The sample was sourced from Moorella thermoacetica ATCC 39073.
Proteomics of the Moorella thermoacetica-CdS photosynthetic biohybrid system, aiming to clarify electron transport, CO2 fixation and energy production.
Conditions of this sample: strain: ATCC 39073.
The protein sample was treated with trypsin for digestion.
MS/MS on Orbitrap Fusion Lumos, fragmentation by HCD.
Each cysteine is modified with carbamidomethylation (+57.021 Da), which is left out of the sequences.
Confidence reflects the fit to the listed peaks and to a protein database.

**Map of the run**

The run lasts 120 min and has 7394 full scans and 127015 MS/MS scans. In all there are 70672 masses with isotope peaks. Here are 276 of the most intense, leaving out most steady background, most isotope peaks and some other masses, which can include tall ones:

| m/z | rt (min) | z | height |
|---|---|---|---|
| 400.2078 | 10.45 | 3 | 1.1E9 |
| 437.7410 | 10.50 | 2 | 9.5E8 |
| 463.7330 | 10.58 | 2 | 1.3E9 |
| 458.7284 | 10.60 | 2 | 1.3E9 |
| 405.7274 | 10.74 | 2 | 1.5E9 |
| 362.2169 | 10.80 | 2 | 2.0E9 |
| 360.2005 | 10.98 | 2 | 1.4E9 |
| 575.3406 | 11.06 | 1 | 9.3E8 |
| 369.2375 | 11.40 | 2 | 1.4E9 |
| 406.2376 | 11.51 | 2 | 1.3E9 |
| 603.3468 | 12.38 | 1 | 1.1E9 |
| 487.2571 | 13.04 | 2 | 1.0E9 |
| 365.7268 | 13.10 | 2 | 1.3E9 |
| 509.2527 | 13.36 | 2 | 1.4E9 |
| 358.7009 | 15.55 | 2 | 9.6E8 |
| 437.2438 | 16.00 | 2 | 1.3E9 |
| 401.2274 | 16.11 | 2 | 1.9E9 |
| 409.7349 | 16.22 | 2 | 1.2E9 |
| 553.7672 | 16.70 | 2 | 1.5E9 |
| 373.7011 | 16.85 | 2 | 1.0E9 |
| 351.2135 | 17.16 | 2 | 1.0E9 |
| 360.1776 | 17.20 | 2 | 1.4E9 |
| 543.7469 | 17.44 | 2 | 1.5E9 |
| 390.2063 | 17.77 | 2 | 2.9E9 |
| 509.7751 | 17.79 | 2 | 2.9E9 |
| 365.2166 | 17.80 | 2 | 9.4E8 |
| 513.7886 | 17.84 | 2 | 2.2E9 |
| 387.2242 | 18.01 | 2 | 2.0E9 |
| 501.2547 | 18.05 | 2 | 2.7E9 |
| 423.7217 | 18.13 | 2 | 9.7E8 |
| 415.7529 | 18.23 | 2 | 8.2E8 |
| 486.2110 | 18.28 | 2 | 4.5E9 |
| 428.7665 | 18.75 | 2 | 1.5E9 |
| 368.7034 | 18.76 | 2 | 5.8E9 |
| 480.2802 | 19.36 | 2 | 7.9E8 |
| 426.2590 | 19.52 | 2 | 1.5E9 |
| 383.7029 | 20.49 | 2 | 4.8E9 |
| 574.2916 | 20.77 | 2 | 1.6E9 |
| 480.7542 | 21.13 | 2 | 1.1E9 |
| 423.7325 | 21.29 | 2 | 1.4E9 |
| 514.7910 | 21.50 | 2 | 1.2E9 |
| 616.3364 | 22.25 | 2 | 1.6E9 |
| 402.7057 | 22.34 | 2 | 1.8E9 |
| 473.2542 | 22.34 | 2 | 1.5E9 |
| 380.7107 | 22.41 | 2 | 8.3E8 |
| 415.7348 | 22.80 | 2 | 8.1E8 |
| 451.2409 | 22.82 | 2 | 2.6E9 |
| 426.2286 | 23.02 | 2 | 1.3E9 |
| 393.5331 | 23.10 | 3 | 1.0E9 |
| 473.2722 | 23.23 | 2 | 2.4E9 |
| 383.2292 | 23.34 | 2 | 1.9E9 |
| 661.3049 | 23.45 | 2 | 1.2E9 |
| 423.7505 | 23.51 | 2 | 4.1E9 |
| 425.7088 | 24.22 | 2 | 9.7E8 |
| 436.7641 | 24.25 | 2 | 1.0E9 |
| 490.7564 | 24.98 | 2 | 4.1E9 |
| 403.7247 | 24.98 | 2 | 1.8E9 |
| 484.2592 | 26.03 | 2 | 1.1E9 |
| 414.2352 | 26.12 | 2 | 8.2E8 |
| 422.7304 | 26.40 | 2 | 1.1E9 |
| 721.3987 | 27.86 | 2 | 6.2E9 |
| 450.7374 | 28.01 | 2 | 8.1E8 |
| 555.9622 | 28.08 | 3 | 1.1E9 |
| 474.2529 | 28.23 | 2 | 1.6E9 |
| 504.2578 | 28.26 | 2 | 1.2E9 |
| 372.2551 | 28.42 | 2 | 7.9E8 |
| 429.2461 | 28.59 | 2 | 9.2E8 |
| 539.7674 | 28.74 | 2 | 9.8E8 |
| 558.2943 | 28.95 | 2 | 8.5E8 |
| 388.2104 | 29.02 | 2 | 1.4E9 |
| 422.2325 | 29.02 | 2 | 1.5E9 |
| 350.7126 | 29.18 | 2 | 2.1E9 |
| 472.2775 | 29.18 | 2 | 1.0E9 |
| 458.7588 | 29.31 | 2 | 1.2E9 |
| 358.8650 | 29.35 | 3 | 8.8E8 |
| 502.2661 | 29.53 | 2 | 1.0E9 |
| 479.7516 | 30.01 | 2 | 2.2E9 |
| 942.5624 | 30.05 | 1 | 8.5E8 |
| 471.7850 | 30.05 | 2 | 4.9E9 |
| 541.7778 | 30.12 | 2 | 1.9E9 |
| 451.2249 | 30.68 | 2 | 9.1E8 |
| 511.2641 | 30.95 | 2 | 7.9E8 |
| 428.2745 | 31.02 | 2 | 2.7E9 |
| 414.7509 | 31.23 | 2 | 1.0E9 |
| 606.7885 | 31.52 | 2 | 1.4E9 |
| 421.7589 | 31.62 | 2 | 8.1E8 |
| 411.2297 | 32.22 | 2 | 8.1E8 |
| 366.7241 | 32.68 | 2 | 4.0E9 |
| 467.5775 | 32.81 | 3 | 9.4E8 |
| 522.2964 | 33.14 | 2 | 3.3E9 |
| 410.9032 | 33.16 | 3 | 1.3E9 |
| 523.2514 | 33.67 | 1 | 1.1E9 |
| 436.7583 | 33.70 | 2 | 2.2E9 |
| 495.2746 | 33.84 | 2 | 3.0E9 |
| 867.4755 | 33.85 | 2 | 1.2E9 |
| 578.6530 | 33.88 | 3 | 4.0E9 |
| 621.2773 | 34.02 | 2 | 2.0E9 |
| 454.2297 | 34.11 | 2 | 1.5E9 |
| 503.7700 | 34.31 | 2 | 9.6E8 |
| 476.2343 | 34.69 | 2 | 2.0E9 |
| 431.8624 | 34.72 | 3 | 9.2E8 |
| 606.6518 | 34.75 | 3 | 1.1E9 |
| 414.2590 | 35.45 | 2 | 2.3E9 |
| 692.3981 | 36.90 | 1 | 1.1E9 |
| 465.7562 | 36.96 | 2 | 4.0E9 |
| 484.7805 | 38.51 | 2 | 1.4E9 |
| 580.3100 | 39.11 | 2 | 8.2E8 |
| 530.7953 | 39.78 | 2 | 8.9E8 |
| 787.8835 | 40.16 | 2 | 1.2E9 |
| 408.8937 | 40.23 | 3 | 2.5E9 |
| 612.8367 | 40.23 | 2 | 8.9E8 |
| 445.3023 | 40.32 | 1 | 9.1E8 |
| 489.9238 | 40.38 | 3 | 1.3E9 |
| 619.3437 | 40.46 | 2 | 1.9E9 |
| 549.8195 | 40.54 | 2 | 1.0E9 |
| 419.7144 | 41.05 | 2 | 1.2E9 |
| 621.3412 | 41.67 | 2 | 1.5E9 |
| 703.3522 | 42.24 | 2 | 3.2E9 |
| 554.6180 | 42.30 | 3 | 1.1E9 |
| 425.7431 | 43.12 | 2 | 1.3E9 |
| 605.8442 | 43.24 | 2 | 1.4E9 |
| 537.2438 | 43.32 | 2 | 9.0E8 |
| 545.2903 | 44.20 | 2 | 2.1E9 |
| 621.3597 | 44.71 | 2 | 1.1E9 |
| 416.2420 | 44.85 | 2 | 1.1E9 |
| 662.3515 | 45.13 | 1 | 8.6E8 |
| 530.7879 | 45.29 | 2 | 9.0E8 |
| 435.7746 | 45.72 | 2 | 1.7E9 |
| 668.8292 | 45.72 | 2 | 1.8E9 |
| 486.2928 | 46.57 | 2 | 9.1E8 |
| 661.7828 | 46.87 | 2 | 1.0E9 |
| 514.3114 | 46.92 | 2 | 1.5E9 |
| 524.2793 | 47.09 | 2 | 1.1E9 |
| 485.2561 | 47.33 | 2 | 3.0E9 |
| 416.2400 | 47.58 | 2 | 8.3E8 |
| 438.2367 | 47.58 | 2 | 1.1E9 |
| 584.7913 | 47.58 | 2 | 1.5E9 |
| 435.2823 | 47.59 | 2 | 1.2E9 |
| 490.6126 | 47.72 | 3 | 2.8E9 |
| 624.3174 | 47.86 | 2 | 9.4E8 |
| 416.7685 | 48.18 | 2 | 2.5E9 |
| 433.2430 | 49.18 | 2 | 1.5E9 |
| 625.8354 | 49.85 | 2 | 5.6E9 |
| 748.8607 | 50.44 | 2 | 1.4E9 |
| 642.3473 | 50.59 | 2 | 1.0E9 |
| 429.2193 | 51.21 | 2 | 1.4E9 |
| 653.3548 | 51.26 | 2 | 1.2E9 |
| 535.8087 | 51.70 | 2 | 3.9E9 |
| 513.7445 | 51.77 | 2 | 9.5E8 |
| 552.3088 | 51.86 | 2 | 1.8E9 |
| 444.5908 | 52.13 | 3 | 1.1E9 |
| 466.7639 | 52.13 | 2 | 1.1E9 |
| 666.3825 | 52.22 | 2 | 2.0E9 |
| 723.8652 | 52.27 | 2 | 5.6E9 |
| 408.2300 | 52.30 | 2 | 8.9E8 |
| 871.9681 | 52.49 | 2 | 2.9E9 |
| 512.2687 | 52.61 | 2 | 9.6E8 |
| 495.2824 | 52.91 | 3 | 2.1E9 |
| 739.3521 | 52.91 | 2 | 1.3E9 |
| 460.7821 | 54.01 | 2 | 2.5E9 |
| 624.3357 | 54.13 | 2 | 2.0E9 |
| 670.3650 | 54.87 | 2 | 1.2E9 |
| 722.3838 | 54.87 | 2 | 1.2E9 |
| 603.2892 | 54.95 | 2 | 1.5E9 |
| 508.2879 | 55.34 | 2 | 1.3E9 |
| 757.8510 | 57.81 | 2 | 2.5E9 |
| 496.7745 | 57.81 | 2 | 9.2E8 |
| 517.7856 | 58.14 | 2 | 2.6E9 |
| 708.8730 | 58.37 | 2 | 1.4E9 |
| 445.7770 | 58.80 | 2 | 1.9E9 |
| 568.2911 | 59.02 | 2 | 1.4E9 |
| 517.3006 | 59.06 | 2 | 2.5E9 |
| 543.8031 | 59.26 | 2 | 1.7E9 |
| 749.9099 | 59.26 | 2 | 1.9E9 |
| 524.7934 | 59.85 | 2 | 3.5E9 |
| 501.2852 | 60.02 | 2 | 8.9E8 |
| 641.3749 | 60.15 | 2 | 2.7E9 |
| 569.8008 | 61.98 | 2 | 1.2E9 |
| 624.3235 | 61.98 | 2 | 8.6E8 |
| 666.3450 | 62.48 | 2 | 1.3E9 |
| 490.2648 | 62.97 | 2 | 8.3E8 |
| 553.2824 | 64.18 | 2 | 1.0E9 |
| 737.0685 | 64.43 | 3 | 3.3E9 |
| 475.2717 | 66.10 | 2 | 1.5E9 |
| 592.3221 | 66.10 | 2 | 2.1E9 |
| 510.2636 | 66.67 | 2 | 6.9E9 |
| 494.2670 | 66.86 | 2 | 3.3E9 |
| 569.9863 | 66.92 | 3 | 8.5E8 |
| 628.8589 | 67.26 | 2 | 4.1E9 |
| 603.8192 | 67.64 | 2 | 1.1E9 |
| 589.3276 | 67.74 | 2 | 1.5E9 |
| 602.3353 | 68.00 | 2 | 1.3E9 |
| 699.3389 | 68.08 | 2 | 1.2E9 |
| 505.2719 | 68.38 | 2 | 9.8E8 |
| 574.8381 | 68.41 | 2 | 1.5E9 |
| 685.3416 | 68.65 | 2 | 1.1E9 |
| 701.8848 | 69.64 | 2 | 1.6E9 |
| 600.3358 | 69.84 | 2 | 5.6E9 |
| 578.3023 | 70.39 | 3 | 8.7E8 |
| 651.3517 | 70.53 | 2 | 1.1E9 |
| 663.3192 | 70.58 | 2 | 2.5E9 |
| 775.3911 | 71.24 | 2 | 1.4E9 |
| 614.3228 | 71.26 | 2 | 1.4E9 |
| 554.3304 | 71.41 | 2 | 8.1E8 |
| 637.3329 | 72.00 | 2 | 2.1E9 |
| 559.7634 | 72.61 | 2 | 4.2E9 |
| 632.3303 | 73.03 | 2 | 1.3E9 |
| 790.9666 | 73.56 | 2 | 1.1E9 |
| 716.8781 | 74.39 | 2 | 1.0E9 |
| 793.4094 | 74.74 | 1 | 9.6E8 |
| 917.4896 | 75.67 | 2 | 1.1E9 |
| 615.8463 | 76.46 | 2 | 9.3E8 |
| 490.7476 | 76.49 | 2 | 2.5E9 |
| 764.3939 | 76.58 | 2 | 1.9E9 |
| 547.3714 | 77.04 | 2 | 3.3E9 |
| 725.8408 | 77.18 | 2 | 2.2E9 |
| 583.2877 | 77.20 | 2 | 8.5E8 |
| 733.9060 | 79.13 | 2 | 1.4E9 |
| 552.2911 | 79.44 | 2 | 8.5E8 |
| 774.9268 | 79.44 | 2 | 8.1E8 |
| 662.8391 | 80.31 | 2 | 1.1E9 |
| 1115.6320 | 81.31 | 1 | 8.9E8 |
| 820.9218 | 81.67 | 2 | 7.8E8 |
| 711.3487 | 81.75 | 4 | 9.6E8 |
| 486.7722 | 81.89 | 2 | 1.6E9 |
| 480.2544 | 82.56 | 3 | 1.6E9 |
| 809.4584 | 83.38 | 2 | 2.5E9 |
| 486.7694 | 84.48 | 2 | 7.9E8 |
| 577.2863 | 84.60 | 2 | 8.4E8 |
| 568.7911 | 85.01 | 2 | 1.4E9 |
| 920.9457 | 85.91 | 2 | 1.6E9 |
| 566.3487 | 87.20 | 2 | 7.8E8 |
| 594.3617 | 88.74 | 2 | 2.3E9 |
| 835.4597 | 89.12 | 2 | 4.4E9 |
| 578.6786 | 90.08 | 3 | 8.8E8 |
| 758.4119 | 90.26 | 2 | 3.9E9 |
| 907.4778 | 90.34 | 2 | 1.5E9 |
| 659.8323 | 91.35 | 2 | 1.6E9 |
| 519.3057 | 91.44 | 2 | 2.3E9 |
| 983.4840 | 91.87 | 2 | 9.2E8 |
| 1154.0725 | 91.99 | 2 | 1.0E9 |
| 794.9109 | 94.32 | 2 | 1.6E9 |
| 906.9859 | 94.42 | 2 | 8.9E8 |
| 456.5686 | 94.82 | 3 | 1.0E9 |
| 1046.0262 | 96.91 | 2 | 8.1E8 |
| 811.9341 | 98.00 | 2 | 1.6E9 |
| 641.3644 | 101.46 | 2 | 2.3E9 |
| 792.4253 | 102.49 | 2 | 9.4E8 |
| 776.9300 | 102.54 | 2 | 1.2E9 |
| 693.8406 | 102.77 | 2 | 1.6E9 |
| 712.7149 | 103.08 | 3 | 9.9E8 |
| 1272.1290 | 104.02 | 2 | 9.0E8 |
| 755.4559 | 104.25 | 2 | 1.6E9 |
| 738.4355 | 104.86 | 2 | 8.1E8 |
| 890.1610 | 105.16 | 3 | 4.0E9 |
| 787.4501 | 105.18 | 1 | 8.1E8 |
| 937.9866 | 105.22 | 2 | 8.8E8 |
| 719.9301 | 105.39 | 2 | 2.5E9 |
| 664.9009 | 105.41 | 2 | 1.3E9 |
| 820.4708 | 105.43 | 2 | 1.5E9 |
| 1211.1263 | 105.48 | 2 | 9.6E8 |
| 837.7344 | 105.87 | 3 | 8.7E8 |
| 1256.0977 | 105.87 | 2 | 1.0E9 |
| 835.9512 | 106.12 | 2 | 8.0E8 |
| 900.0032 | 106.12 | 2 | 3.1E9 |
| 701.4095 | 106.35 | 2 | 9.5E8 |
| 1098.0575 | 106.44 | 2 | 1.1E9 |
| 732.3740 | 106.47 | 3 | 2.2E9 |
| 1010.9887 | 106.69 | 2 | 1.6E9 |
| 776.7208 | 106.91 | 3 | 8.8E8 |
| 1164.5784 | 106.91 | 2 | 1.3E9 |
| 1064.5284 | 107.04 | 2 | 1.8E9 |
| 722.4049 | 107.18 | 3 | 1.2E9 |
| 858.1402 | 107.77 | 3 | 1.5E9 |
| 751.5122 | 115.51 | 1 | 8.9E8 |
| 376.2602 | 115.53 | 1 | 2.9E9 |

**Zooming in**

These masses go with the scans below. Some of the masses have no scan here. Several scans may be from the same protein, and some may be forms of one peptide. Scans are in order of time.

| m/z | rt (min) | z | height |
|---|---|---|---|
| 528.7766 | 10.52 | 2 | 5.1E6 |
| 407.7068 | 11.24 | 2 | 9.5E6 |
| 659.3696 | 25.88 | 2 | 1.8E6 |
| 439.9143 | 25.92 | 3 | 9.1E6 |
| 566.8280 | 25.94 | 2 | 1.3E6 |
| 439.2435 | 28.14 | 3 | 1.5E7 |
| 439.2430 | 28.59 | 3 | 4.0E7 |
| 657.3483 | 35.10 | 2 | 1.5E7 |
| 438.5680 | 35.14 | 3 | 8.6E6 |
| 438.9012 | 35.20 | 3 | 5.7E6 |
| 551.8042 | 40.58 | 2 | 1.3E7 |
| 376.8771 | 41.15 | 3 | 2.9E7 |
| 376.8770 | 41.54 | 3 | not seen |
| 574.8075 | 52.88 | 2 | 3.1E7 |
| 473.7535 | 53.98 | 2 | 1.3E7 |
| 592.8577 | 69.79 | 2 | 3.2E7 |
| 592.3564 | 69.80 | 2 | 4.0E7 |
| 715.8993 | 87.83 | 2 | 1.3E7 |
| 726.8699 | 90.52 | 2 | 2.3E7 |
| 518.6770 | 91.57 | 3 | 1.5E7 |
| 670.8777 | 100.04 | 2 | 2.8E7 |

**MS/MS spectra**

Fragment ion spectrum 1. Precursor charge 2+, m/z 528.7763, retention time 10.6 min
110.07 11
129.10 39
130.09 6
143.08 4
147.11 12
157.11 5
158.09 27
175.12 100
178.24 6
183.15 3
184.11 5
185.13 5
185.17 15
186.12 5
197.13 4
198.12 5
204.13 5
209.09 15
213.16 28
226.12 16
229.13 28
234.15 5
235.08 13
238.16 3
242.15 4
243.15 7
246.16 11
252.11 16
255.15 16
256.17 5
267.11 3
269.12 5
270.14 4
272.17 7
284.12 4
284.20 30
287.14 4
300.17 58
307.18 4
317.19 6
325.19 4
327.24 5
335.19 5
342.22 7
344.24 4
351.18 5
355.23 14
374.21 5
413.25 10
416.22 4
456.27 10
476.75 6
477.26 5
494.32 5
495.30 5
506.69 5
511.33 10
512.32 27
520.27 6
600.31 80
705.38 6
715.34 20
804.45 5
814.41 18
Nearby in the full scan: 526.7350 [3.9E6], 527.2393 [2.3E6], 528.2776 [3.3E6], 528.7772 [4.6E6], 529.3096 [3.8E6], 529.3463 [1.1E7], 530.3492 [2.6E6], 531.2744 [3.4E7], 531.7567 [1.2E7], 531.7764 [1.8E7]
Peptide call: NKVDPEQAR
Match probability: 0.99
From: bis(5'-nucleosyl)-tetraphosphatase (symmetrical) (Moth_0566, Q2RKZ3)
Identified fragments: {"175.12": "y1+", "246.16": "y2+", "374.21": "y3+", "600.31": "y5+", "715.34": "y6+", "814.41": "y7+", "243.15": "b2+", "342.22": "b3+", "157.11": "y1-H2O+", "158.09": "y1-NH3+", "229.13": "y2-NH3+", "226.12": "b2-NH3+", "325.19": "b3-NH3+", "520.27": "p-NH3++"}

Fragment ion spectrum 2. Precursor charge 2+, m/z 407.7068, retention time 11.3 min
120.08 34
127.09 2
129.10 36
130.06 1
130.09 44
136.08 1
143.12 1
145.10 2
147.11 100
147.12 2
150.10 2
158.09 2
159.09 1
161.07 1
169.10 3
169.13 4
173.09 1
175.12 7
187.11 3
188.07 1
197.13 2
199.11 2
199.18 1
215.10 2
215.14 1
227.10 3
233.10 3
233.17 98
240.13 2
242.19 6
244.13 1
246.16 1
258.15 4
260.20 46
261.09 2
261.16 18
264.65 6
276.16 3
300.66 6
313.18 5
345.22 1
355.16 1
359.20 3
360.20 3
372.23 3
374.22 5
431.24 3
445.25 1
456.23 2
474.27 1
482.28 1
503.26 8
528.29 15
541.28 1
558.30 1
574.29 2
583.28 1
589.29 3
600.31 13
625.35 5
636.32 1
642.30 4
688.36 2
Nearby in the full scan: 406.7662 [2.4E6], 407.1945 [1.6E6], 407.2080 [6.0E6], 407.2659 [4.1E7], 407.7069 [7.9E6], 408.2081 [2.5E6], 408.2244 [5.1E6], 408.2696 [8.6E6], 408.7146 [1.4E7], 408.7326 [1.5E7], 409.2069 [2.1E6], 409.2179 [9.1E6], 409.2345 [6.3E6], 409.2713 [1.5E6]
Compared with scan 1, the neutral mass is about 242.14 Da lighter. Shared peaks include scan 1's y1+, y2+, y3+ and y5+.
Peptide call: VDPEQAR
Match probability: 0.90
From: bis(5'-nucleosyl)-tetraphosphatase (symmetrical) (Moth_0566, Q2RKZ3)
Identified fragments: {"175.12": "y1+", "246.16": "y2+", "374.22": "y3+", "503.26": "y4+", "600.31": "y5+", "300.66": "y5++", "215.10": "b2+", "158.09": "y1-NH3+", "583.28": "y5-NH3+", "187.11": "a2+"}

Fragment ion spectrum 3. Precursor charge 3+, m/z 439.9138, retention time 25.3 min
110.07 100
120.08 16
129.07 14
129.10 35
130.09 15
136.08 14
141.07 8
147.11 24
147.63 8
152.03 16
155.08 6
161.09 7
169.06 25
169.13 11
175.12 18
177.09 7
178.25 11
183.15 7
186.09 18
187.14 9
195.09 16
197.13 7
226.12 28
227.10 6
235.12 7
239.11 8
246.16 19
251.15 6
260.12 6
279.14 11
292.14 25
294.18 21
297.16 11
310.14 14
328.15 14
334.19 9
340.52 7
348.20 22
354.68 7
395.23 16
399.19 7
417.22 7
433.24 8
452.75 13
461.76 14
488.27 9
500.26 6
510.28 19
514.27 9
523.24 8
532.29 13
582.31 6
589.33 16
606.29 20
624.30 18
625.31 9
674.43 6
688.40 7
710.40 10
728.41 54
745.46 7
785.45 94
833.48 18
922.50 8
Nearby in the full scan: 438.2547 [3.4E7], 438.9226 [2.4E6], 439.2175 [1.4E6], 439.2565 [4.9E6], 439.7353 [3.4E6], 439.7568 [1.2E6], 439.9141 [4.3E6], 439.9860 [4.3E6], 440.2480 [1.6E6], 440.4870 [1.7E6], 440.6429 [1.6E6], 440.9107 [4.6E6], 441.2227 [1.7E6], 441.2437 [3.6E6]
Peptide call: GQPLHPVTIEAR
Match probability: 0.99
From: bis(5'-nucleosyl)-tetraphosphatase (symmetrical) (Moth_0566, Q2RKZ3)
Identified fragments: {"175.12": "y1+", "246.16": "y2+", "589.33": "y5+", "688.40": "y6+", "785.45": "y7+", "461.76": "y8++", "186.09": "b2+", "452.75": "y8-H2O++", "169.06": "b2-NH3+", "334.19": "internal HPV", "348.20": "internal PLH", "110.07": "imm. H"}
Likely co-fragmented peptide: APQPETIPGHPVHTFK (4+, m/z 439.73): y1+ 147.11, y2+ 294.18, b3+ 297.16, y3+ 395.23, b6+ 624.30, y6+ 728.41

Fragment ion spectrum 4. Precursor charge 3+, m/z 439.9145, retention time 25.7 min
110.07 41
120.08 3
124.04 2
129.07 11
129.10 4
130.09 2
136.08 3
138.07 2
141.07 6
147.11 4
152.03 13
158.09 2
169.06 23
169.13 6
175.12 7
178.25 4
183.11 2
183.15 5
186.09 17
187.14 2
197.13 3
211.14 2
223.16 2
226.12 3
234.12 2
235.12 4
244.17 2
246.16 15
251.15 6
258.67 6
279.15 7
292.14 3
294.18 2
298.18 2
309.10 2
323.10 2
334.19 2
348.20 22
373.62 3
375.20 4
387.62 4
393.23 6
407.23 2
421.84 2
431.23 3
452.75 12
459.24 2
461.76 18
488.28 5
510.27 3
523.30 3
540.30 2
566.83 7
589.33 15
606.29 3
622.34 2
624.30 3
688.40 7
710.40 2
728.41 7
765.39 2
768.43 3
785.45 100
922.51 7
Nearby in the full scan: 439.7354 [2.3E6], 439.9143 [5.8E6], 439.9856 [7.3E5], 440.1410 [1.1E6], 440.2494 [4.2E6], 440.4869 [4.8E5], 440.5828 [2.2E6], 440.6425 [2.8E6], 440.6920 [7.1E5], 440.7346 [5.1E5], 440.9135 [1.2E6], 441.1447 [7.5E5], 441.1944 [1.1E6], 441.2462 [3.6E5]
The same precursor as scan 3 and at about the same time. Recurring here: that scan's b2+, y1+, y2+, y5+, y6+, y7+ and y8++.
Peptide call: GQPLHPVTIEAR
Match probability: 0.99
From: bis(5'-nucleosyl)-tetraphosphatase (symmetrical) (Moth_0566, Q2RKZ3)
Identified fragments: {"175.12": "y1+", "246.16": "y2+", "375.20": "y3+", "488.28": "y4+", "589.33": "y5+", "688.40": "y6+", "785.45": "y7+", "393.23": "y7++", "922.51": "y8+", "461.76": "y8++", "566.83": "y10++", "186.09": "b2+", "768.43": "y7-NH3+", "452.75": "y8-H2O++", "622.34": "y11-NH3++", "169.06": "b2-NH3+", "158.09": "a2+", "169.13": "internal PV-CO", "183.15": "internal PL-CO", "197.13": "internal PV", "211.14": "internal PL", "223.16": "internal LH-CO", "226.12": "internal QP", "235.12": "internal HP", "251.15": "internal LH", "298.18": "internal PVT", "334.19": "internal HPV", "348.20": "internal PLH", "540.30": "internal PVTIE", "110.07": "imm. H"}

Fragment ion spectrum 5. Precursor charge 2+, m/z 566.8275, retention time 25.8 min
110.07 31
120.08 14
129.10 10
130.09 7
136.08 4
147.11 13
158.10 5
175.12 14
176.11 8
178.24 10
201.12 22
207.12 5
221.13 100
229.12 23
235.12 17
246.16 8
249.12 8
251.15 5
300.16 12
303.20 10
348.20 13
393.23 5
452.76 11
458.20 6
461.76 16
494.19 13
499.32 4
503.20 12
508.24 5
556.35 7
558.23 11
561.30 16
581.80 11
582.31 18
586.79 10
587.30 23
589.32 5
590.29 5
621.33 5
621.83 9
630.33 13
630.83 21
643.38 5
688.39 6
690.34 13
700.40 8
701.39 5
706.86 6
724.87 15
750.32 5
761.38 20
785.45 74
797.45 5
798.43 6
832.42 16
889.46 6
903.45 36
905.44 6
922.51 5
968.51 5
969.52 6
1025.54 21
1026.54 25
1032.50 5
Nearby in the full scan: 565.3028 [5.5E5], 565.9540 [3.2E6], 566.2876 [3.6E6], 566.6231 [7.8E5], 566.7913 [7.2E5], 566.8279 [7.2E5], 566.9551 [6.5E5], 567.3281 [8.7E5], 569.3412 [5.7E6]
Against scan 3, this peptide measures about 185.08 Da lighter. The two peak together, so the shorter may have broken off the longer in the ion source. The peaks in common include scan 3's y1+, y2+, y5+, y6+, y7+ and y8++.
Peptide call: PLHPVTIEAR
Match probability: 0.99
From: bis(5'-nucleosyl)-tetraphosphatase (symmetrical) (Moth_0566, Q2RKZ3)
Identified fragments: {"175.12": "y1+", "246.16": "y2+", "589.32": "y5+", "688.39": "y6+", "785.45": "y7+", "393.23": "y7++", "922.51": "y8+", "461.76": "y8++", "348.20": "b3+", "158.10": "y1-NH3+", "452.76": "y8-H2O++", "110.07": "imm. H"}

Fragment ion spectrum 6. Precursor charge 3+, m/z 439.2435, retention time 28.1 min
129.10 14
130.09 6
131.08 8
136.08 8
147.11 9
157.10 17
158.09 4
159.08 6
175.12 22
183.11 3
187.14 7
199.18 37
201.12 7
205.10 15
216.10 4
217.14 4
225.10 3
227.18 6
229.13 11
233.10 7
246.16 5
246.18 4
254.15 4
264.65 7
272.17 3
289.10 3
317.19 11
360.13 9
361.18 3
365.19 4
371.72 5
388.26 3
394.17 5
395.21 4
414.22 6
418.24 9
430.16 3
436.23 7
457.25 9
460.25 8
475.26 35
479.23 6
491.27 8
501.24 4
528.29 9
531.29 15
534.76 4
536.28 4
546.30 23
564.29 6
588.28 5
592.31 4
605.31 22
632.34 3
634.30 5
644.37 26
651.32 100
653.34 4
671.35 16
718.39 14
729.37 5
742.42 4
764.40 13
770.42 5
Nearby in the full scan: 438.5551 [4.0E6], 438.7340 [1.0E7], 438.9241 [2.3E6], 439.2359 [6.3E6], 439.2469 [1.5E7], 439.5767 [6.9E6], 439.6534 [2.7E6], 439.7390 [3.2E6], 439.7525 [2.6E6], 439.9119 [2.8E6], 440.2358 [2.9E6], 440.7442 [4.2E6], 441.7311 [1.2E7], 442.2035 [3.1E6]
Peptide call: YLHSLGVAGTAAR
Match probability: 0.99
From: bis(5'-nucleosyl)-tetraphosphatase (symmetrical) (Moth_0566, Q2RKZ3)
Identified fragments: {"175.12": "y1+", "246.16": "y2+", "317.19": "y3+", "418.24": "y4+", "475.26": "y5+", "546.30": "y6+", "414.22": "b3+", "501.24": "b4+", "671.35": "b6+", "770.42": "b7+", "158.09": "y1-NH3+", "229.13": "y2-NH3+", "457.25": "y5-H2O+", "528.29": "y6-H2O+", "264.65": "y6-H2O++", "653.34": "b6-H2O+", "491.27": "b10-H2O++", "395.21": "internal HSLG", "136.08": "imm. Y"}

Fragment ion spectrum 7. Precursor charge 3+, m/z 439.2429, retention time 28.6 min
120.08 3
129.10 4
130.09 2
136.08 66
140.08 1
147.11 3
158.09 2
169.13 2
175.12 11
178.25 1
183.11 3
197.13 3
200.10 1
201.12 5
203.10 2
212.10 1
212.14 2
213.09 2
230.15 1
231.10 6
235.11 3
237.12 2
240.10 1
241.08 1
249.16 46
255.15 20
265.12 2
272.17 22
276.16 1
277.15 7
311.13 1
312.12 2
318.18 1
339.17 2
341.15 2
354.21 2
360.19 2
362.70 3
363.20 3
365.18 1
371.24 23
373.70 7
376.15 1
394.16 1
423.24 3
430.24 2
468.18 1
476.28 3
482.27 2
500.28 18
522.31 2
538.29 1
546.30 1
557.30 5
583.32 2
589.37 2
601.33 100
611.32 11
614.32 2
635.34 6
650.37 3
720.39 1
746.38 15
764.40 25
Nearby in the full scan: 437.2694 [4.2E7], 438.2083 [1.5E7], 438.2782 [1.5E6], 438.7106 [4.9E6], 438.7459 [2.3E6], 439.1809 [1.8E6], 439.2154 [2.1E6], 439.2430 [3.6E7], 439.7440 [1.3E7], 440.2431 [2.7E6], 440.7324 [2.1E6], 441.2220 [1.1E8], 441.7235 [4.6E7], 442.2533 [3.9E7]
Peptide call: YLHSLGVAGTAAR
Match probability: 0.80
Other contenders: something unlisted (0.20)
From: bis(5'-nucleosyl)-tetraphosphatase (symmetrical) (Moth_0566, Q2RKZ3), if the peptide is right
Identified fragments: {"175.12": "y1+", "546.30": "y6+", "277.15": "b2+", "614.32": "b5+", "158.09": "y1-NH3+", "249.16": "a2+", "136.08": "imm. Y"}

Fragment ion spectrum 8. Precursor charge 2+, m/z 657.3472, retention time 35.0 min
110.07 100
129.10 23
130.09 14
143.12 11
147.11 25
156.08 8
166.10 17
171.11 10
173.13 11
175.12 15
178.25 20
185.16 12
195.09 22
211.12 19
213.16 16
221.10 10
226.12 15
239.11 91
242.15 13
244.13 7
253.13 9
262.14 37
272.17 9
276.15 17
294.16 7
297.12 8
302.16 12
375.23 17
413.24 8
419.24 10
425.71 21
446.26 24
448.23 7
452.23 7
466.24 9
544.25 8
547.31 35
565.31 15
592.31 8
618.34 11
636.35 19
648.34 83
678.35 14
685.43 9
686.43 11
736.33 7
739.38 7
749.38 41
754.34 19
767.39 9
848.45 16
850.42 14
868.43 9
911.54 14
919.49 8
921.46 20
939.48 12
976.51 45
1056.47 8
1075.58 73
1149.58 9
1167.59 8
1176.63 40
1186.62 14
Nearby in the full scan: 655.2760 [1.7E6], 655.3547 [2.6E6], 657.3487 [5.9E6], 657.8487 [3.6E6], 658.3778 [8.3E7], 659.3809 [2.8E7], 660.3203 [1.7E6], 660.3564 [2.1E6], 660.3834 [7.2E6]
Peptide call: HTVGAVAMTALDK
Match probability: 0.99
From: bis(5'-nucleosyl)-tetraphosphatase (symmetrical) (Moth_0566, Q2RKZ3)
Identified fragments: {"147.11": "y1+", "262.14": "y2+", "375.23": "y3+", "446.26": "y4+", "547.31": "y5+", "678.35": "y6+", "749.38": "y7+", "848.45": "y8+", "919.49": "y9+", "976.51": "y10+", "1075.58": "y11+", "1176.63": "y12+", "239.11": "b2+", "466.24": "b5+", "565.31": "b6+", "636.35": "b7+", "767.39": "b8+", "868.43": "b9+", "939.48": "b10+", "1167.59": "b12+", "129.10": "y1-H2O+", "130.09": "y1-NH3+", "244.13": "y2-H2O+", "221.10": "b2-H2O+", "448.23": "b5-H2O+", "618.34": "b7-H2O+", "850.42": "b9-H2O+", "425.71": "b9-H2O++", "921.46": "b10-H2O+", "1149.58": "b12-H2O+", "211.12": "a2+", "648.34": "p-H2O++", "143.12": "internal AV-CO", "171.11": "internal AV", "242.15": "internal AVA", "110.07": "imm. H"}

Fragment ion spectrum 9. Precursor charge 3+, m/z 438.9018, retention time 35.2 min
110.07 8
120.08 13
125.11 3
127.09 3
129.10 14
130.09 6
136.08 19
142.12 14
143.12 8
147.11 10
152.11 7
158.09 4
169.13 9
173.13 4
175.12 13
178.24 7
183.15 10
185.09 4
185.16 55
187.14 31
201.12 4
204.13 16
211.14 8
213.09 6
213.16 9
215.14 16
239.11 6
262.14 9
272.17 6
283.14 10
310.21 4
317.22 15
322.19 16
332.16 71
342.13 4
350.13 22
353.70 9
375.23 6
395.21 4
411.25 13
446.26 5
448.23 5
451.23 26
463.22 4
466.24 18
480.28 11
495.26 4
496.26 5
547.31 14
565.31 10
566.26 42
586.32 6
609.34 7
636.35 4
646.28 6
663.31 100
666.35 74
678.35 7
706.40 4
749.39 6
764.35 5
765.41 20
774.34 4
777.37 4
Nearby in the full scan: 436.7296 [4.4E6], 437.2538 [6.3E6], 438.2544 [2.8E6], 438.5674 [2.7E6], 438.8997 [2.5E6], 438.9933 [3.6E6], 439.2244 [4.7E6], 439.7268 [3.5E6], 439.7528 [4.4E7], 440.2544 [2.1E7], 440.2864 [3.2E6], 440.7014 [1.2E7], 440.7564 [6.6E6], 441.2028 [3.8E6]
Peptide call: HTVGAVAMTALDK selected as M+1
Match probability: 0.90
From: bis(5'-nucleosyl)-tetraphosphatase (symmetrical) (Moth_0566, Q2RKZ3)
Identified fragments: {"147.11": "y1+", "262.14": "y2+", "375.23": "y3+", "446.26": "y4+", "547.31": "y5+", "678.35": "y6+", "749.39": "y7+", "239.11": "b2+", "395.21": "b4+", "466.24": "b5+", "565.31": "b6+", "636.35": "b7+", "129.10": "y1-H2O+", "130.09": "y1-NH3+", "448.23": "b5-H2O+", "110.07": "imm. H"}

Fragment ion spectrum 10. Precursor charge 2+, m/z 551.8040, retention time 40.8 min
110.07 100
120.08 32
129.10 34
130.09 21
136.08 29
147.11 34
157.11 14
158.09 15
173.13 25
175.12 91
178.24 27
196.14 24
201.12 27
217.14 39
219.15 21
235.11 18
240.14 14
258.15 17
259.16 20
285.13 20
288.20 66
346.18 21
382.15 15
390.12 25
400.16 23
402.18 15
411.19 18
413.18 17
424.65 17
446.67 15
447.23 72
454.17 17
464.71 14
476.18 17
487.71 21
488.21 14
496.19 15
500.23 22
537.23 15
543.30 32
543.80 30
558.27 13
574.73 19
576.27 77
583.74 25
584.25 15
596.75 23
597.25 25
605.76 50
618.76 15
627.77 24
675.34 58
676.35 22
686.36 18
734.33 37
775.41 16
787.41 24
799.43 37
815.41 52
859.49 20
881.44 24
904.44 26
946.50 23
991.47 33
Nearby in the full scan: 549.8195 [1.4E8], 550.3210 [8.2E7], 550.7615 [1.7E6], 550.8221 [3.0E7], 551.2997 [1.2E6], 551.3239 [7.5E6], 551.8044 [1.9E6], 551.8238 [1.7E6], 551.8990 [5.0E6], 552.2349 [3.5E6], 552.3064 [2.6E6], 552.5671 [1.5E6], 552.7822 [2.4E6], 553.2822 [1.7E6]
Peptide call: RFPGVEELR
Match probability: 0.99
From: bis(5'-nucleosyl)-tetraphosphatase (symmetrical) (Moth_0566, Q2RKZ3)
Identified fragments: {"175.12": "y1+", "288.20": "y2+", "799.43": "y7+", "946.50": "y8+", "686.36": "b6+", "815.41": "b7+", "157.11": "y1-H2O+", "158.09": "y1-NH3+", "787.41": "a7+", "120.08": "imm. F"}

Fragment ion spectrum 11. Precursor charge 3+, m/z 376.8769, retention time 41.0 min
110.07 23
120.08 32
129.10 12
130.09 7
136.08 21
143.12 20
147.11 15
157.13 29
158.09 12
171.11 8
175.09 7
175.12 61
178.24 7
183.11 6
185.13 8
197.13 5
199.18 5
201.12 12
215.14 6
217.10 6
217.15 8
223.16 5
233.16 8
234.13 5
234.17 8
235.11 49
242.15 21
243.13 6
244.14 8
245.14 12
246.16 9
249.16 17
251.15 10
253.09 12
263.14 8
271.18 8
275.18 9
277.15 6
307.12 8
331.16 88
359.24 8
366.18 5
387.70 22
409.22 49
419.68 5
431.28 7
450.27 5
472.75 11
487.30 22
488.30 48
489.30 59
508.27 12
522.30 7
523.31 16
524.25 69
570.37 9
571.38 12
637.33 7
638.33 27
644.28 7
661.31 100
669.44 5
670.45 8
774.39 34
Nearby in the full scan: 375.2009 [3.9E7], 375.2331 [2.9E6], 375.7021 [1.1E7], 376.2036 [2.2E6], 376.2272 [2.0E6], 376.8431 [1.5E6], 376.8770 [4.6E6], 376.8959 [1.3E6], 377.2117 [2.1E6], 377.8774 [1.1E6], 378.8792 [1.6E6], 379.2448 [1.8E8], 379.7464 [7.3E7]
Peptide call: LAGLLHDYAR
Match probability: 0.99
From: bis(5'-nucleosyl)-tetraphosphatase (symmetrical) (Moth_0566, Q2RKZ3)
Identified fragments: {"175.12": "y1+", "246.16": "y2+", "409.22": "y3+", "524.25": "y4+", "661.31": "y5+", "331.16": "y5++", "774.39": "y6+", "387.70": "y6++", "472.75": "y8++", "508.27": "y9++", "185.13": "b2+", "242.15": "b3+", "158.09": "y1-NH3+", "644.28": "y5-NH3+", "157.13": "a2+", "143.12": "internal GL-CO", "171.11": "internal GL", "223.16": "internal LH-CO", "235.11": "internal YA", "251.15": "internal LH", "253.09": "internal HD", "366.18": "internal LHD", "110.07": "imm. H", "136.08": "imm. Y"}

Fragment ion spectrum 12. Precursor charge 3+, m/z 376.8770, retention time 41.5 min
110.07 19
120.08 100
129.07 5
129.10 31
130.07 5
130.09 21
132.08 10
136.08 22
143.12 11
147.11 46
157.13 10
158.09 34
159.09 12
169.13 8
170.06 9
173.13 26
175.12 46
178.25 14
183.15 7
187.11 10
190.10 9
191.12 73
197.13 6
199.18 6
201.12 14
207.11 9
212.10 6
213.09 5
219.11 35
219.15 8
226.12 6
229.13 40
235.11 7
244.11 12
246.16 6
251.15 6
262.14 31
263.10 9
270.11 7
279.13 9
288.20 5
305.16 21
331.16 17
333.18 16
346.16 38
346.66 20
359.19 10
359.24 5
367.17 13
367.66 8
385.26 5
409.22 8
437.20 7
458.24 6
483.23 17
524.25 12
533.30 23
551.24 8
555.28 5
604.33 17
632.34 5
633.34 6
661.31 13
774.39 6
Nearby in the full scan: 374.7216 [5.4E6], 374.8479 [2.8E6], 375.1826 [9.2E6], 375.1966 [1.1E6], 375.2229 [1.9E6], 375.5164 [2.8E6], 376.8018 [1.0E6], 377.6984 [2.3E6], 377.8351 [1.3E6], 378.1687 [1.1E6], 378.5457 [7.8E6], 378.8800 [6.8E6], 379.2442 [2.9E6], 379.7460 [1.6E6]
The same precursor as scan 11. The peaks in common include that scan's y1+, y2+, y3+, y4+, y5+, y5++ and y6+.
Peptide call: LAGLLHDYAR
Match probability: 0.99
From: bis(5'-nucleosyl)-tetraphosphatase (symmetrical) (Moth_0566, Q2RKZ3)
Identified fragments: {"175.12": "y1+", "246.16": "y2+", "409.22": "y3+", "524.25": "y4+", "661.31": "y5+", "331.16": "y5++", "774.39": "y6+", "158.09": "y1-NH3+", "229.13": "y2-NH3+", "157.13": "a2+", "110.07": "imm. H", "136.08": "imm. Y"}

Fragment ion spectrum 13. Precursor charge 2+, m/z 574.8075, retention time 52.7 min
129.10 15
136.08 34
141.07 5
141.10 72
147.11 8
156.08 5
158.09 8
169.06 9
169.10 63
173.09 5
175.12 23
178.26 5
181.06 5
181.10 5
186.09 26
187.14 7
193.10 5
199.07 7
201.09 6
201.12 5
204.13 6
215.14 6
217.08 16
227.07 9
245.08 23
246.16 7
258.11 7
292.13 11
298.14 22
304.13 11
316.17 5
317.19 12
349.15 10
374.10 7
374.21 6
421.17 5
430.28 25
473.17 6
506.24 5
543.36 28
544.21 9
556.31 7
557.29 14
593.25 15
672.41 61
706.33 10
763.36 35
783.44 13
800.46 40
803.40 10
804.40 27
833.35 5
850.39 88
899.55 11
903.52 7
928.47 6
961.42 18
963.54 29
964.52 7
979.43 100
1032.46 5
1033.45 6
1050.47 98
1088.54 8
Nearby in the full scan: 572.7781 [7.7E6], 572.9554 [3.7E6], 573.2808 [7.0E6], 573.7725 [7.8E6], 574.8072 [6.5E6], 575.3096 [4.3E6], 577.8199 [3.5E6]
Peptide call: ANYQEILAAR
Match probability: 0.99
From: bis(5'-nucleosyl)-tetraphosphatase (symmetrical) (Moth_0566, Q2RKZ3)
Identified fragments: {"175.12": "y1+", "246.16": "y2+", "430.28": "y4+", "543.36": "y5+", "672.41": "y6+", "800.46": "y7+", "963.54": "y8+", "186.09": "b2+", "349.15": "b3+", "783.44": "y7-NH3+", "169.06": "b2-NH3+", "158.09": "a2+", "421.17": "internal YQE", "136.08": "imm. Y"}

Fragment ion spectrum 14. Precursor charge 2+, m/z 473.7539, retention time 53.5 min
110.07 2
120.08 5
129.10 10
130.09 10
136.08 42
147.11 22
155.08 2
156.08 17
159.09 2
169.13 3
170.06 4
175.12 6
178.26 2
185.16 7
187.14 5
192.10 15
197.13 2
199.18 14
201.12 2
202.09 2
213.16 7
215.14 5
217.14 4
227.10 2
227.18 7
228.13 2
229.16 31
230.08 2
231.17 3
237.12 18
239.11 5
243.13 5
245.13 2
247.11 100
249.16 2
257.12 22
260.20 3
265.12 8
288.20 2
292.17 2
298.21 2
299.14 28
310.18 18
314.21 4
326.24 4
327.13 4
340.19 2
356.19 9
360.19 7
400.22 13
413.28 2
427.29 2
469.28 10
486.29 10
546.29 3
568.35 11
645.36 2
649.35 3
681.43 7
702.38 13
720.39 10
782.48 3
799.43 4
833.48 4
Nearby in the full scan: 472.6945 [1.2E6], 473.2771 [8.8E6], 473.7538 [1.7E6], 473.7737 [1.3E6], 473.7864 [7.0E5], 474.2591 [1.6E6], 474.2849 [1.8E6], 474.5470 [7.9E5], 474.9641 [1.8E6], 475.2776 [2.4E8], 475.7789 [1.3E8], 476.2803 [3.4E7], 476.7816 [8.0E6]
Against scan 10, the neutral mass is about 156.10 Da lighter. Recurring here: scan 10's y1+, y2+ and y7+.
Peptide call: FPGVEELR
Match probability: 0.90
From: bis(5'-nucleosyl)-tetraphosphatase (symmetrical) (Moth_0566, Q2RKZ3)
Identified fragments: {"175.12": "y1+", "288.20": "y2+", "546.29": "y4+", "645.36": "y5+", "702.38": "y6+", "799.43": "y7+", "400.22": "y7++", "245.13": "b2+", "217.14": "a2+", "120.08": "imm. F"}

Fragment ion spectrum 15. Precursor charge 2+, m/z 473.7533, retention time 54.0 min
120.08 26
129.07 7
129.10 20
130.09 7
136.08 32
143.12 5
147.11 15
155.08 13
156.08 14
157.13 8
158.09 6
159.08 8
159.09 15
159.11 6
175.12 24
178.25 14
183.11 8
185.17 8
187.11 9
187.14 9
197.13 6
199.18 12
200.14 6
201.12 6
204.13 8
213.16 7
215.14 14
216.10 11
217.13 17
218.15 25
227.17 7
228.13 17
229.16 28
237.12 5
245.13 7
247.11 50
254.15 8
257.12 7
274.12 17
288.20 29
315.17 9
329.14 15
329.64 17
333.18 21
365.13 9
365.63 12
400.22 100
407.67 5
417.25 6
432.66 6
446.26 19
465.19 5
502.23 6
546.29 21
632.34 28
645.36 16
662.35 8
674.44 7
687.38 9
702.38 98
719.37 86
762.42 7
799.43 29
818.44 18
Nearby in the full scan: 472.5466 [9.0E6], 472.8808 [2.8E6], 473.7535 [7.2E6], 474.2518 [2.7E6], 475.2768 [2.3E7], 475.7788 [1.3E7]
The same precursor as scan 14 and at about the same time. Shared peaks include that scan's b2+, y1+, y2+, y4+, y5+, y6+, y7+ and y7++.
Peptide call: FPGVEELR
Match probability: 0.99
From: bis(5'-nucleosyl)-tetraphosphatase (symmetrical) (Moth_0566, Q2RKZ3)
Identified fragments: {"175.12": "y1+", "288.20": "y2+", "417.25": "y3+", "546.29": "y4+", "645.36": "y5+", "702.38": "y6+", "799.43": "y7+", "400.22": "y7++", "245.13": "b2+", "158.09": "y1-NH3+", "217.13": "a2+", "254.15": "internal PGV", "120.08": "imm. F"}

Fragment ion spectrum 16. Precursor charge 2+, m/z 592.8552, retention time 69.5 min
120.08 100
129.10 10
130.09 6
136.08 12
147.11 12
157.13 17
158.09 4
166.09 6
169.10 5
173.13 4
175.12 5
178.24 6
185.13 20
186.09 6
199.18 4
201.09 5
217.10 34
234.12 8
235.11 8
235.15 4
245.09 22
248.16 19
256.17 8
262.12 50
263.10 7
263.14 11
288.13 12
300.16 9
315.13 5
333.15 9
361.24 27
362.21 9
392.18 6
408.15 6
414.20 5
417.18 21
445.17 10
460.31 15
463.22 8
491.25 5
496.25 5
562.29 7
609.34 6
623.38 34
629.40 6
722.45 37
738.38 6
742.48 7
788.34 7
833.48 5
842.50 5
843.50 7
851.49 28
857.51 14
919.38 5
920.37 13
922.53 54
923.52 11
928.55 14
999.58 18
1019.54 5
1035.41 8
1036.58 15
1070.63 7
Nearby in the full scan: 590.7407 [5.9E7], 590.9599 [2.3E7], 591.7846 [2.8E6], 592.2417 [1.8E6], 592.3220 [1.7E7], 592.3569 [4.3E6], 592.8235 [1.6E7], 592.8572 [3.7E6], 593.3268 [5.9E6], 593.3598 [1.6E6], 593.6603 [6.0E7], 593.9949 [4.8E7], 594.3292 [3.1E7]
Peptide call: LAAADLNAALLK selected as M+1
Match probability: 0.90
From: bis(5'-nucleosyl)-tetraphosphatase (symmetrical) (Moth_0566, Q2RKZ3)
Identified fragments: {"147.11": "y1+", "629.40": "y6+", "742.48": "y7+", "857.51": "y8+", "928.55": "y9+", "999.58": "y10+", "1070.63": "y11+", "185.13": "b2+", "256.17": "b3+", "129.10": "y1-H2O+", "130.09": "y1-NH3+", "157.13": "a2+"}

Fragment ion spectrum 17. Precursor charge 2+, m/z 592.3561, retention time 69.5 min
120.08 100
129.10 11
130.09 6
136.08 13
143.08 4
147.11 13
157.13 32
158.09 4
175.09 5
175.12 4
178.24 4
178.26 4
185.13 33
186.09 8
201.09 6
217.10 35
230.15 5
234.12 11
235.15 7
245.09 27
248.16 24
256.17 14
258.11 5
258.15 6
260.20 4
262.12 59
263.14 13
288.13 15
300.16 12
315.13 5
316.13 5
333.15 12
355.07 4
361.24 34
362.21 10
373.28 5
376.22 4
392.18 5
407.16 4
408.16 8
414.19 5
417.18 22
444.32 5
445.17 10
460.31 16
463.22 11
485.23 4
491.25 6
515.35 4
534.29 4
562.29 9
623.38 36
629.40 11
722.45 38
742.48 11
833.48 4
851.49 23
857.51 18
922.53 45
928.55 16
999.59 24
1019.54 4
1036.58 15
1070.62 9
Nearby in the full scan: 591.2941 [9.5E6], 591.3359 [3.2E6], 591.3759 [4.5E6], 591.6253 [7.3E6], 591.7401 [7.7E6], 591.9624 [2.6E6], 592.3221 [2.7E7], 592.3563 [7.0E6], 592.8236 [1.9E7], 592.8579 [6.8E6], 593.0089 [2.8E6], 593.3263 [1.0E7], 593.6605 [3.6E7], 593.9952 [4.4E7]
Peptide call: LAAADLNAALLK
Match probability: 0.99
From: bis(5'-nucleosyl)-tetraphosphatase (symmetrical) (Moth_0566, Q2RKZ3)
Identified fragments: {"147.11": "y1+", "260.20": "y2+", "373.28": "y3+", "444.32": "y4+", "515.35": "y5+", "629.40": "y6+", "742.48": "y7+", "857.51": "y8+", "928.55": "y9+", "999.59": "y10+", "1070.62": "y11+", "185.13": "b2+", "256.17": "b3+", "129.10": "y1-H2O+", "130.09": "y1-NH3+", "157.13": "a2+", "258.11": "internal AAD", "300.16": "internal ADL"}
Likely co-fragmented peptide: FNAEVYVLTK (2+, m/z 592.32): y2+ 248.16, b2+ 262.12, b3+ 333.15, y3+ 361.24, y4+ 460.31, y5+ 623.38, y6+ 722.45, y7+ 851.49, y8+ 922.53

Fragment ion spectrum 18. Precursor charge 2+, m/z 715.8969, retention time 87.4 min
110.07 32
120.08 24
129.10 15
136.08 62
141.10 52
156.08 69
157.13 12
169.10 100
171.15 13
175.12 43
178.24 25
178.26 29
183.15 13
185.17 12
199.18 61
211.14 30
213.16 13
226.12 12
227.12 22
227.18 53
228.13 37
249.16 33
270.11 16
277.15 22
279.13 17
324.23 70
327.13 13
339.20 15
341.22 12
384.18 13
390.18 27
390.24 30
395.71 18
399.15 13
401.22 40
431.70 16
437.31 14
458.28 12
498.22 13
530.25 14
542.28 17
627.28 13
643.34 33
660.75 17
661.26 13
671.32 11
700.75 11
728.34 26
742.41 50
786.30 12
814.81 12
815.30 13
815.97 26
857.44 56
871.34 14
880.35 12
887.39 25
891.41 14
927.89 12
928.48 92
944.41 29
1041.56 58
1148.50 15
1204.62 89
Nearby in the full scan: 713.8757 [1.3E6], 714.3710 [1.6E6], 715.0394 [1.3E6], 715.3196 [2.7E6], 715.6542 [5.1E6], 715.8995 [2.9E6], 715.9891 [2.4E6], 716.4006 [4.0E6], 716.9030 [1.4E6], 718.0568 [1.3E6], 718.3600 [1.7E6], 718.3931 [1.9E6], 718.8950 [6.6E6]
Peptide call: IIYLADVIEPER
Match probability: 0.99
From: bis(5'-nucleosyl)-tetraphosphatase (symmetrical) (Moth_0566, Q2RKZ3)
Identified fragments: {"175.12": "y1+", "401.22": "y3+", "530.25": "y4+", "643.34": "y5+", "742.41": "y6+", "857.44": "y7+", "928.48": "y8+", "1041.56": "y9+", "1204.62": "y10+", "227.18": "b2+", "390.24": "b3+", "384.18": "y3-NH3+", "199.18": "a2+", "136.08": "imm. Y"}

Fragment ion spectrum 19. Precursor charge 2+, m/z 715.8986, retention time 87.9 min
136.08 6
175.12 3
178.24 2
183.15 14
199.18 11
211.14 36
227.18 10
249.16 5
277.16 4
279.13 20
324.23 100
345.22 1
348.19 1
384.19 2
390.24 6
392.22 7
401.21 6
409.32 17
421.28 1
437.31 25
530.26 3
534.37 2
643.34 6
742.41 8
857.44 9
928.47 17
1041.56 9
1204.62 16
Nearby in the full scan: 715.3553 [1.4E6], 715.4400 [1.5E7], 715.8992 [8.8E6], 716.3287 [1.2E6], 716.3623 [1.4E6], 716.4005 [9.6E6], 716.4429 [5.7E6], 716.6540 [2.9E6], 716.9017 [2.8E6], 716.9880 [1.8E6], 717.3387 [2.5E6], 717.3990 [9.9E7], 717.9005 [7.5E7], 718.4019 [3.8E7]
Same precursor as scan 18. Shared peaks include scan 18's y3+, y4+, y5+, y6+, y7+, y8+, y9+ and y10+.
Peptide call: IIYLADVIEPER
Match probability: 0.99
From: bis(5'-nucleosyl)-tetraphosphatase (symmetrical) (Moth_0566, Q2RKZ3)
Identified fragments: {"175.12": "y1+", "401.21": "y3+", "530.26": "y4+", "643.34": "y5+", "742.41": "y6+", "857.44": "y7+", "928.47": "y8+", "1041.56": "y9+", "1204.62": "y10+", "227.18": "b2+", "390.24": "b3+", "384.19": "y3-NH3+", "199.18": "a2+", "348.19": "internal YLA", "136.08": "imm. Y"}

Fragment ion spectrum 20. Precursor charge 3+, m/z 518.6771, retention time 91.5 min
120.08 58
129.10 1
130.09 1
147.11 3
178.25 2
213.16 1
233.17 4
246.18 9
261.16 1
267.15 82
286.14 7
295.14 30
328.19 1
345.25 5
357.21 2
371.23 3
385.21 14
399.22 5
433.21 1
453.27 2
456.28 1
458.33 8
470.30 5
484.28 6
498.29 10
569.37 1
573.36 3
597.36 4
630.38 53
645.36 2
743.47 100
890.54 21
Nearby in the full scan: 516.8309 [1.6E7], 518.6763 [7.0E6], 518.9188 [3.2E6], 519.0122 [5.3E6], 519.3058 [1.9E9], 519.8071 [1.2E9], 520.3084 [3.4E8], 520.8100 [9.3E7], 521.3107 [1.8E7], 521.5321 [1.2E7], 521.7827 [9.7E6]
Peptide call: LPILLHGPVGALLIK
Match probability: 0.60
Other contenders: something unlisted (0.40)
From: bis(5'-nucleosyl)-tetraphosphatase (symmetrical) (Moth_0566, Q2RKZ3), if the peptide is right
Identified fragments: {"147.11": "y1+", "129.10": "y1-H2O+", "130.09": "y1-NH3+"}
Likely co-fragmented peptide: FFIGDLVVK (2+, m/z 519.31): y2+ 246.18, b2+ 295.14, y3+ 345.25, y4+ 458.33, y5+ 573.36, y6+ 630.38, y7+ 743.47, y8+ 890.54

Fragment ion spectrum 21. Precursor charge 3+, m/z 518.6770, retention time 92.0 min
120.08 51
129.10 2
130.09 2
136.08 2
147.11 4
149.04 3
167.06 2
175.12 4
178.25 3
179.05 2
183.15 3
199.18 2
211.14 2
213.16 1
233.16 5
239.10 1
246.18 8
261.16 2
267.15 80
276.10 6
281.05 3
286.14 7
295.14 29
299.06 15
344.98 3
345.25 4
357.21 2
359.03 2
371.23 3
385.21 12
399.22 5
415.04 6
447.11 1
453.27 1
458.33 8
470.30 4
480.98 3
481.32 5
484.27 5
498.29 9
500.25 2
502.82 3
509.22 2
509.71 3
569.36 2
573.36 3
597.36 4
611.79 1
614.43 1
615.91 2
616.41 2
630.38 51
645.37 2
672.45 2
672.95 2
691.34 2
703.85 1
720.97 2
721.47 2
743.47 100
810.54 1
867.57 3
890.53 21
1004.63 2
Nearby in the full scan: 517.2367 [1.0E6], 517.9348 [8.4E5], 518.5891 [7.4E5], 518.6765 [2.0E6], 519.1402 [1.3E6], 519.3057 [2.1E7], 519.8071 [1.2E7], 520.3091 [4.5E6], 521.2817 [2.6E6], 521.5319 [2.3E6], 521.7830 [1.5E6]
Peptide call: LPILLHGPVGALLIK
Match probability: 0.90
From: bis(5'-nucleosyl)-tetraphosphatase (symmetrical) (Moth_0566, Q2RKZ3)
Identified fragments: {"147.11": "y1+", "614.43": "y6+", "810.54": "y8+", "867.57": "y9+", "1004.63": "y10+", "502.82": "y10++", "615.91": "y12++", "672.45": "y13++", "720.97": "y14++", "480.98": "y14+++", "211.14": "b2+", "129.10": "y1-H2O+", "130.09": "y1-NH3+", "183.15": "a2+", "481.32": "y14+++ isotope", "616.41": "y12++ isotope", "672.95": "y13++ isotope", "721.47": "y14++ isotope"}
Likely co-fragmented peptide: FFIGDLVVK (2+, m/z 519.31): y2+ 246.18, b2+ 295.14, y3+ 345.25, y4+ 458.33, y5+ 573.36, y6+ 630.38, y7+ 743.47, y8+ 890.53

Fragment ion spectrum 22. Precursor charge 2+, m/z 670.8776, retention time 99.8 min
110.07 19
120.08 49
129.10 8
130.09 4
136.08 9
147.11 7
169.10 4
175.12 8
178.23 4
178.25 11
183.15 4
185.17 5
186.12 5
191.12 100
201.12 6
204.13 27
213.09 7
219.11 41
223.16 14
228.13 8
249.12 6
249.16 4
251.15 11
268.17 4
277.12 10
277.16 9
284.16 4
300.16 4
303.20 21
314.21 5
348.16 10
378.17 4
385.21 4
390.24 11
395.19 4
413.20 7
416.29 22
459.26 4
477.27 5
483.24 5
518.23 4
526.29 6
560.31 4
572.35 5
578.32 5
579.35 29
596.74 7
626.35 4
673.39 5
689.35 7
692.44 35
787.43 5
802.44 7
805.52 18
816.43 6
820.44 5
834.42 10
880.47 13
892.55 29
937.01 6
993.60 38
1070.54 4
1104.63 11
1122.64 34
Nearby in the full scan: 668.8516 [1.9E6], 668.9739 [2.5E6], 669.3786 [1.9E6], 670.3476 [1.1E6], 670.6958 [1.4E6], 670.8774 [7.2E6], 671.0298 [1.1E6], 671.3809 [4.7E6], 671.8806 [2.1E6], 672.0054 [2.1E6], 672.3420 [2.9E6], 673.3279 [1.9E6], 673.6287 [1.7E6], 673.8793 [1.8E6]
Peptide call: AFETSILYLVGK
Match probability: 0.99
From: bis(5'-nucleosyl)-tetraphosphatase (symmetrical) (Moth_0566, Q2RKZ3)
Identified fragments: {"147.11": "y1+", "204.13": "y2+", "303.20": "y3+", "416.29": "y4+", "579.35": "y5+", "692.44": "y6+", "805.52": "y7+", "892.55": "y8+", "993.60": "y9+", "1122.64": "y10+", "219.11": "b2+", "348.16": "b3+", "129.10": "y1-H2O+", "130.09": "y1-NH3+", "186.12": "y2-H2O+", "1104.63": "y10-H2O+", "626.35": "y11-H2O++", "518.23": "b5-H2O+", "191.12": "a2+", "201.12": "internal SI", "249.12": "internal FE-CO", "249.16": "internal LY-CO", "277.12": "internal FE", "277.16": "internal LY", "314.21": "internal SIL", "378.17": "internal FET", "390.24": "internal ILY", "477.27": "internal SILY", "120.08": "imm. F", "136.08": "imm. Y"}

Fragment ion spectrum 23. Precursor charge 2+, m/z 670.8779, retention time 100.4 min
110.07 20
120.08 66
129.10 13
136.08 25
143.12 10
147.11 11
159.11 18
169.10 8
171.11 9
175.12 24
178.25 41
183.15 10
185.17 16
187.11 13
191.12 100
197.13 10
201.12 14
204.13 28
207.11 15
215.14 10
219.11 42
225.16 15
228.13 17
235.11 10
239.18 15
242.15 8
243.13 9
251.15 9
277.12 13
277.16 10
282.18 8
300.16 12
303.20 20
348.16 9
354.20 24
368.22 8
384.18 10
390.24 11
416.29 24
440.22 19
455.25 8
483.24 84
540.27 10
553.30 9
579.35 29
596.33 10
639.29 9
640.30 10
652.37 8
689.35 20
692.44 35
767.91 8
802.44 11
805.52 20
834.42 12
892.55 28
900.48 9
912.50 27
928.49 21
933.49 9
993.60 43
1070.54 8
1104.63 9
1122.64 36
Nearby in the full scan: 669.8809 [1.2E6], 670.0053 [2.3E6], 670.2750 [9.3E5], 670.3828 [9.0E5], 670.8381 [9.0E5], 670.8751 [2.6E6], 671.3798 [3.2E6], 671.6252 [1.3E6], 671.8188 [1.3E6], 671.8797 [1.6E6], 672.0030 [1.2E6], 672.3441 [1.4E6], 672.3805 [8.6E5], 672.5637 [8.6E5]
The same precursor as scan 22. Shared peaks include scan 22's y3+, y4+, y5+, y6+, y7+, y8+, y9+ and y10+.
Peptide call: AFETSILYLVGK
Match probability: 0.99
From: bis(5'-nucleosyl)-tetraphosphatase (symmetrical) (Moth_0566, Q2RKZ3)
Identified fragments: {"147.11": "y1+", "204.13": "y2+", "303.20": "y3+", "416.29": "y4+", "579.35": "y5+", "692.44": "y6+", "805.52": "y7+", "892.55": "y8+", "993.60": "y9+", "1122.64": "y10+", "219.11": "b2+", "348.16": "b3+", "129.10": "y1-H2O+", "187.11": "y2-NH3+", "1104.63": "y10-H2O+", "191.12": "a2+", "201.12": "internal SI", "277.12": "internal FE", "277.16": "internal LY", "390.24": "internal ILY", "120.08": "imm. F", "136.08": "imm. Y"}

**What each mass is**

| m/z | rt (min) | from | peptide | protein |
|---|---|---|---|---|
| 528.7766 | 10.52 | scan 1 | NKVDPEQAR | bis(5'-nucleosyl)-tetraphosphatase (symmetrical) (Q2RKZ3) |
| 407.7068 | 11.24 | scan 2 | VDPEQAR | bis(5'-nucleosyl)-tetraphosphatase (symmetrical) (Q2RKZ3) |
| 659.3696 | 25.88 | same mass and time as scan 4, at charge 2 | GQPLHPVTIEAR | bis(5'-nucleosyl)-tetraphosphatase (symmetrical) (Q2RKZ3) |
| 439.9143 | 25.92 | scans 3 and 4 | GQPLHPVTIEAR | bis(5'-nucleosyl)-tetraphosphatase (symmetrical) (Q2RKZ3) |
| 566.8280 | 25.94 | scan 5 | PLHPVTIEAR | bis(5'-nucleosyl)-tetraphosphatase (symmetrical) (Q2RKZ3) |
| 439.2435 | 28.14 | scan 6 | YLHSLGVAGTAAR | bis(5'-nucleosyl)-tetraphosphatase (symmetrical) (Q2RKZ3) |
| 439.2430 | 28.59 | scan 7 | YLHSLGVAGTAAR (uncertain) | bis(5'-nucleosyl)-tetraphosphatase (symmetrical) (Q2RKZ3), if the peptide is right |
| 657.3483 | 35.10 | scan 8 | HTVGAVAMTALDK | bis(5'-nucleosyl)-tetraphosphatase (symmetrical) (Q2RKZ3) |
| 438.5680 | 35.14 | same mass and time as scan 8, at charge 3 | HTVGAVAMTALDK | bis(5'-nucleosyl)-tetraphosphatase (symmetrical) (Q2RKZ3) |
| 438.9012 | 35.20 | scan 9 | HTVGAVAMTALDK selected as M+1 | bis(5'-nucleosyl)-tetraphosphatase (symmetrical) (Q2RKZ3) |
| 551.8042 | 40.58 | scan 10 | RFPGVEELR | bis(5'-nucleosyl)-tetraphosphatase (symmetrical) (Q2RKZ3) |
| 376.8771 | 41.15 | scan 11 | LAGLLHDYAR | bis(5'-nucleosyl)-tetraphosphatase (symmetrical) (Q2RKZ3) |
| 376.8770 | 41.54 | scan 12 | LAGLLHDYAR | bis(5'-nucleosyl)-tetraphosphatase (symmetrical) (Q2RKZ3) |
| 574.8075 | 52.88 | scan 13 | ANYQEILAAR | bis(5'-nucleosyl)-tetraphosphatase (symmetrical) (Q2RKZ3) |
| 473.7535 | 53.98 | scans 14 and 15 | FPGVEELR | bis(5'-nucleosyl)-tetraphosphatase (symmetrical) (Q2RKZ3) |
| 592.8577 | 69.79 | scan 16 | LAAADLNAALLK selected as M+1 | bis(5'-nucleosyl)-tetraphosphatase (symmetrical) (Q2RKZ3) |
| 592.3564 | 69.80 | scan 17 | LAAADLNAALLK | bis(5'-nucleosyl)-tetraphosphatase (symmetrical) (Q2RKZ3) |
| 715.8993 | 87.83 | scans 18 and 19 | IIYLADVIEPER | bis(5'-nucleosyl)-tetraphosphatase (symmetrical) (Q2RKZ3) |
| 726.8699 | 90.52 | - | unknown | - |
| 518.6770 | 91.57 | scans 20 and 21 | LPILLHGPVGALLIK | bis(5'-nucleosyl)-tetraphosphatase (symmetrical) (Q2RKZ3) |
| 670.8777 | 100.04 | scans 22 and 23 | AFETSILYLVGK | bis(5'-nucleosyl)-tetraphosphatase (symmetrical) (Q2RKZ3) |

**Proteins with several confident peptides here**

- Scans 1, 2, 3, 4, 5, 6, 8, 9, 10, 11, 12, 13, 14, 15, 16, 17, 18, 19, 21, 22 and 23: 14 peptides of bis(5'-nucleosyl)-tetraphosphatase (symmetrical) (Moth_0566, Q2RKZ3). These scans cover residues 2-11, 17-29, 34-52, 77-91, 108-141 and 143-178 of its 191 residues. Scans 7 and 20 may belong here too.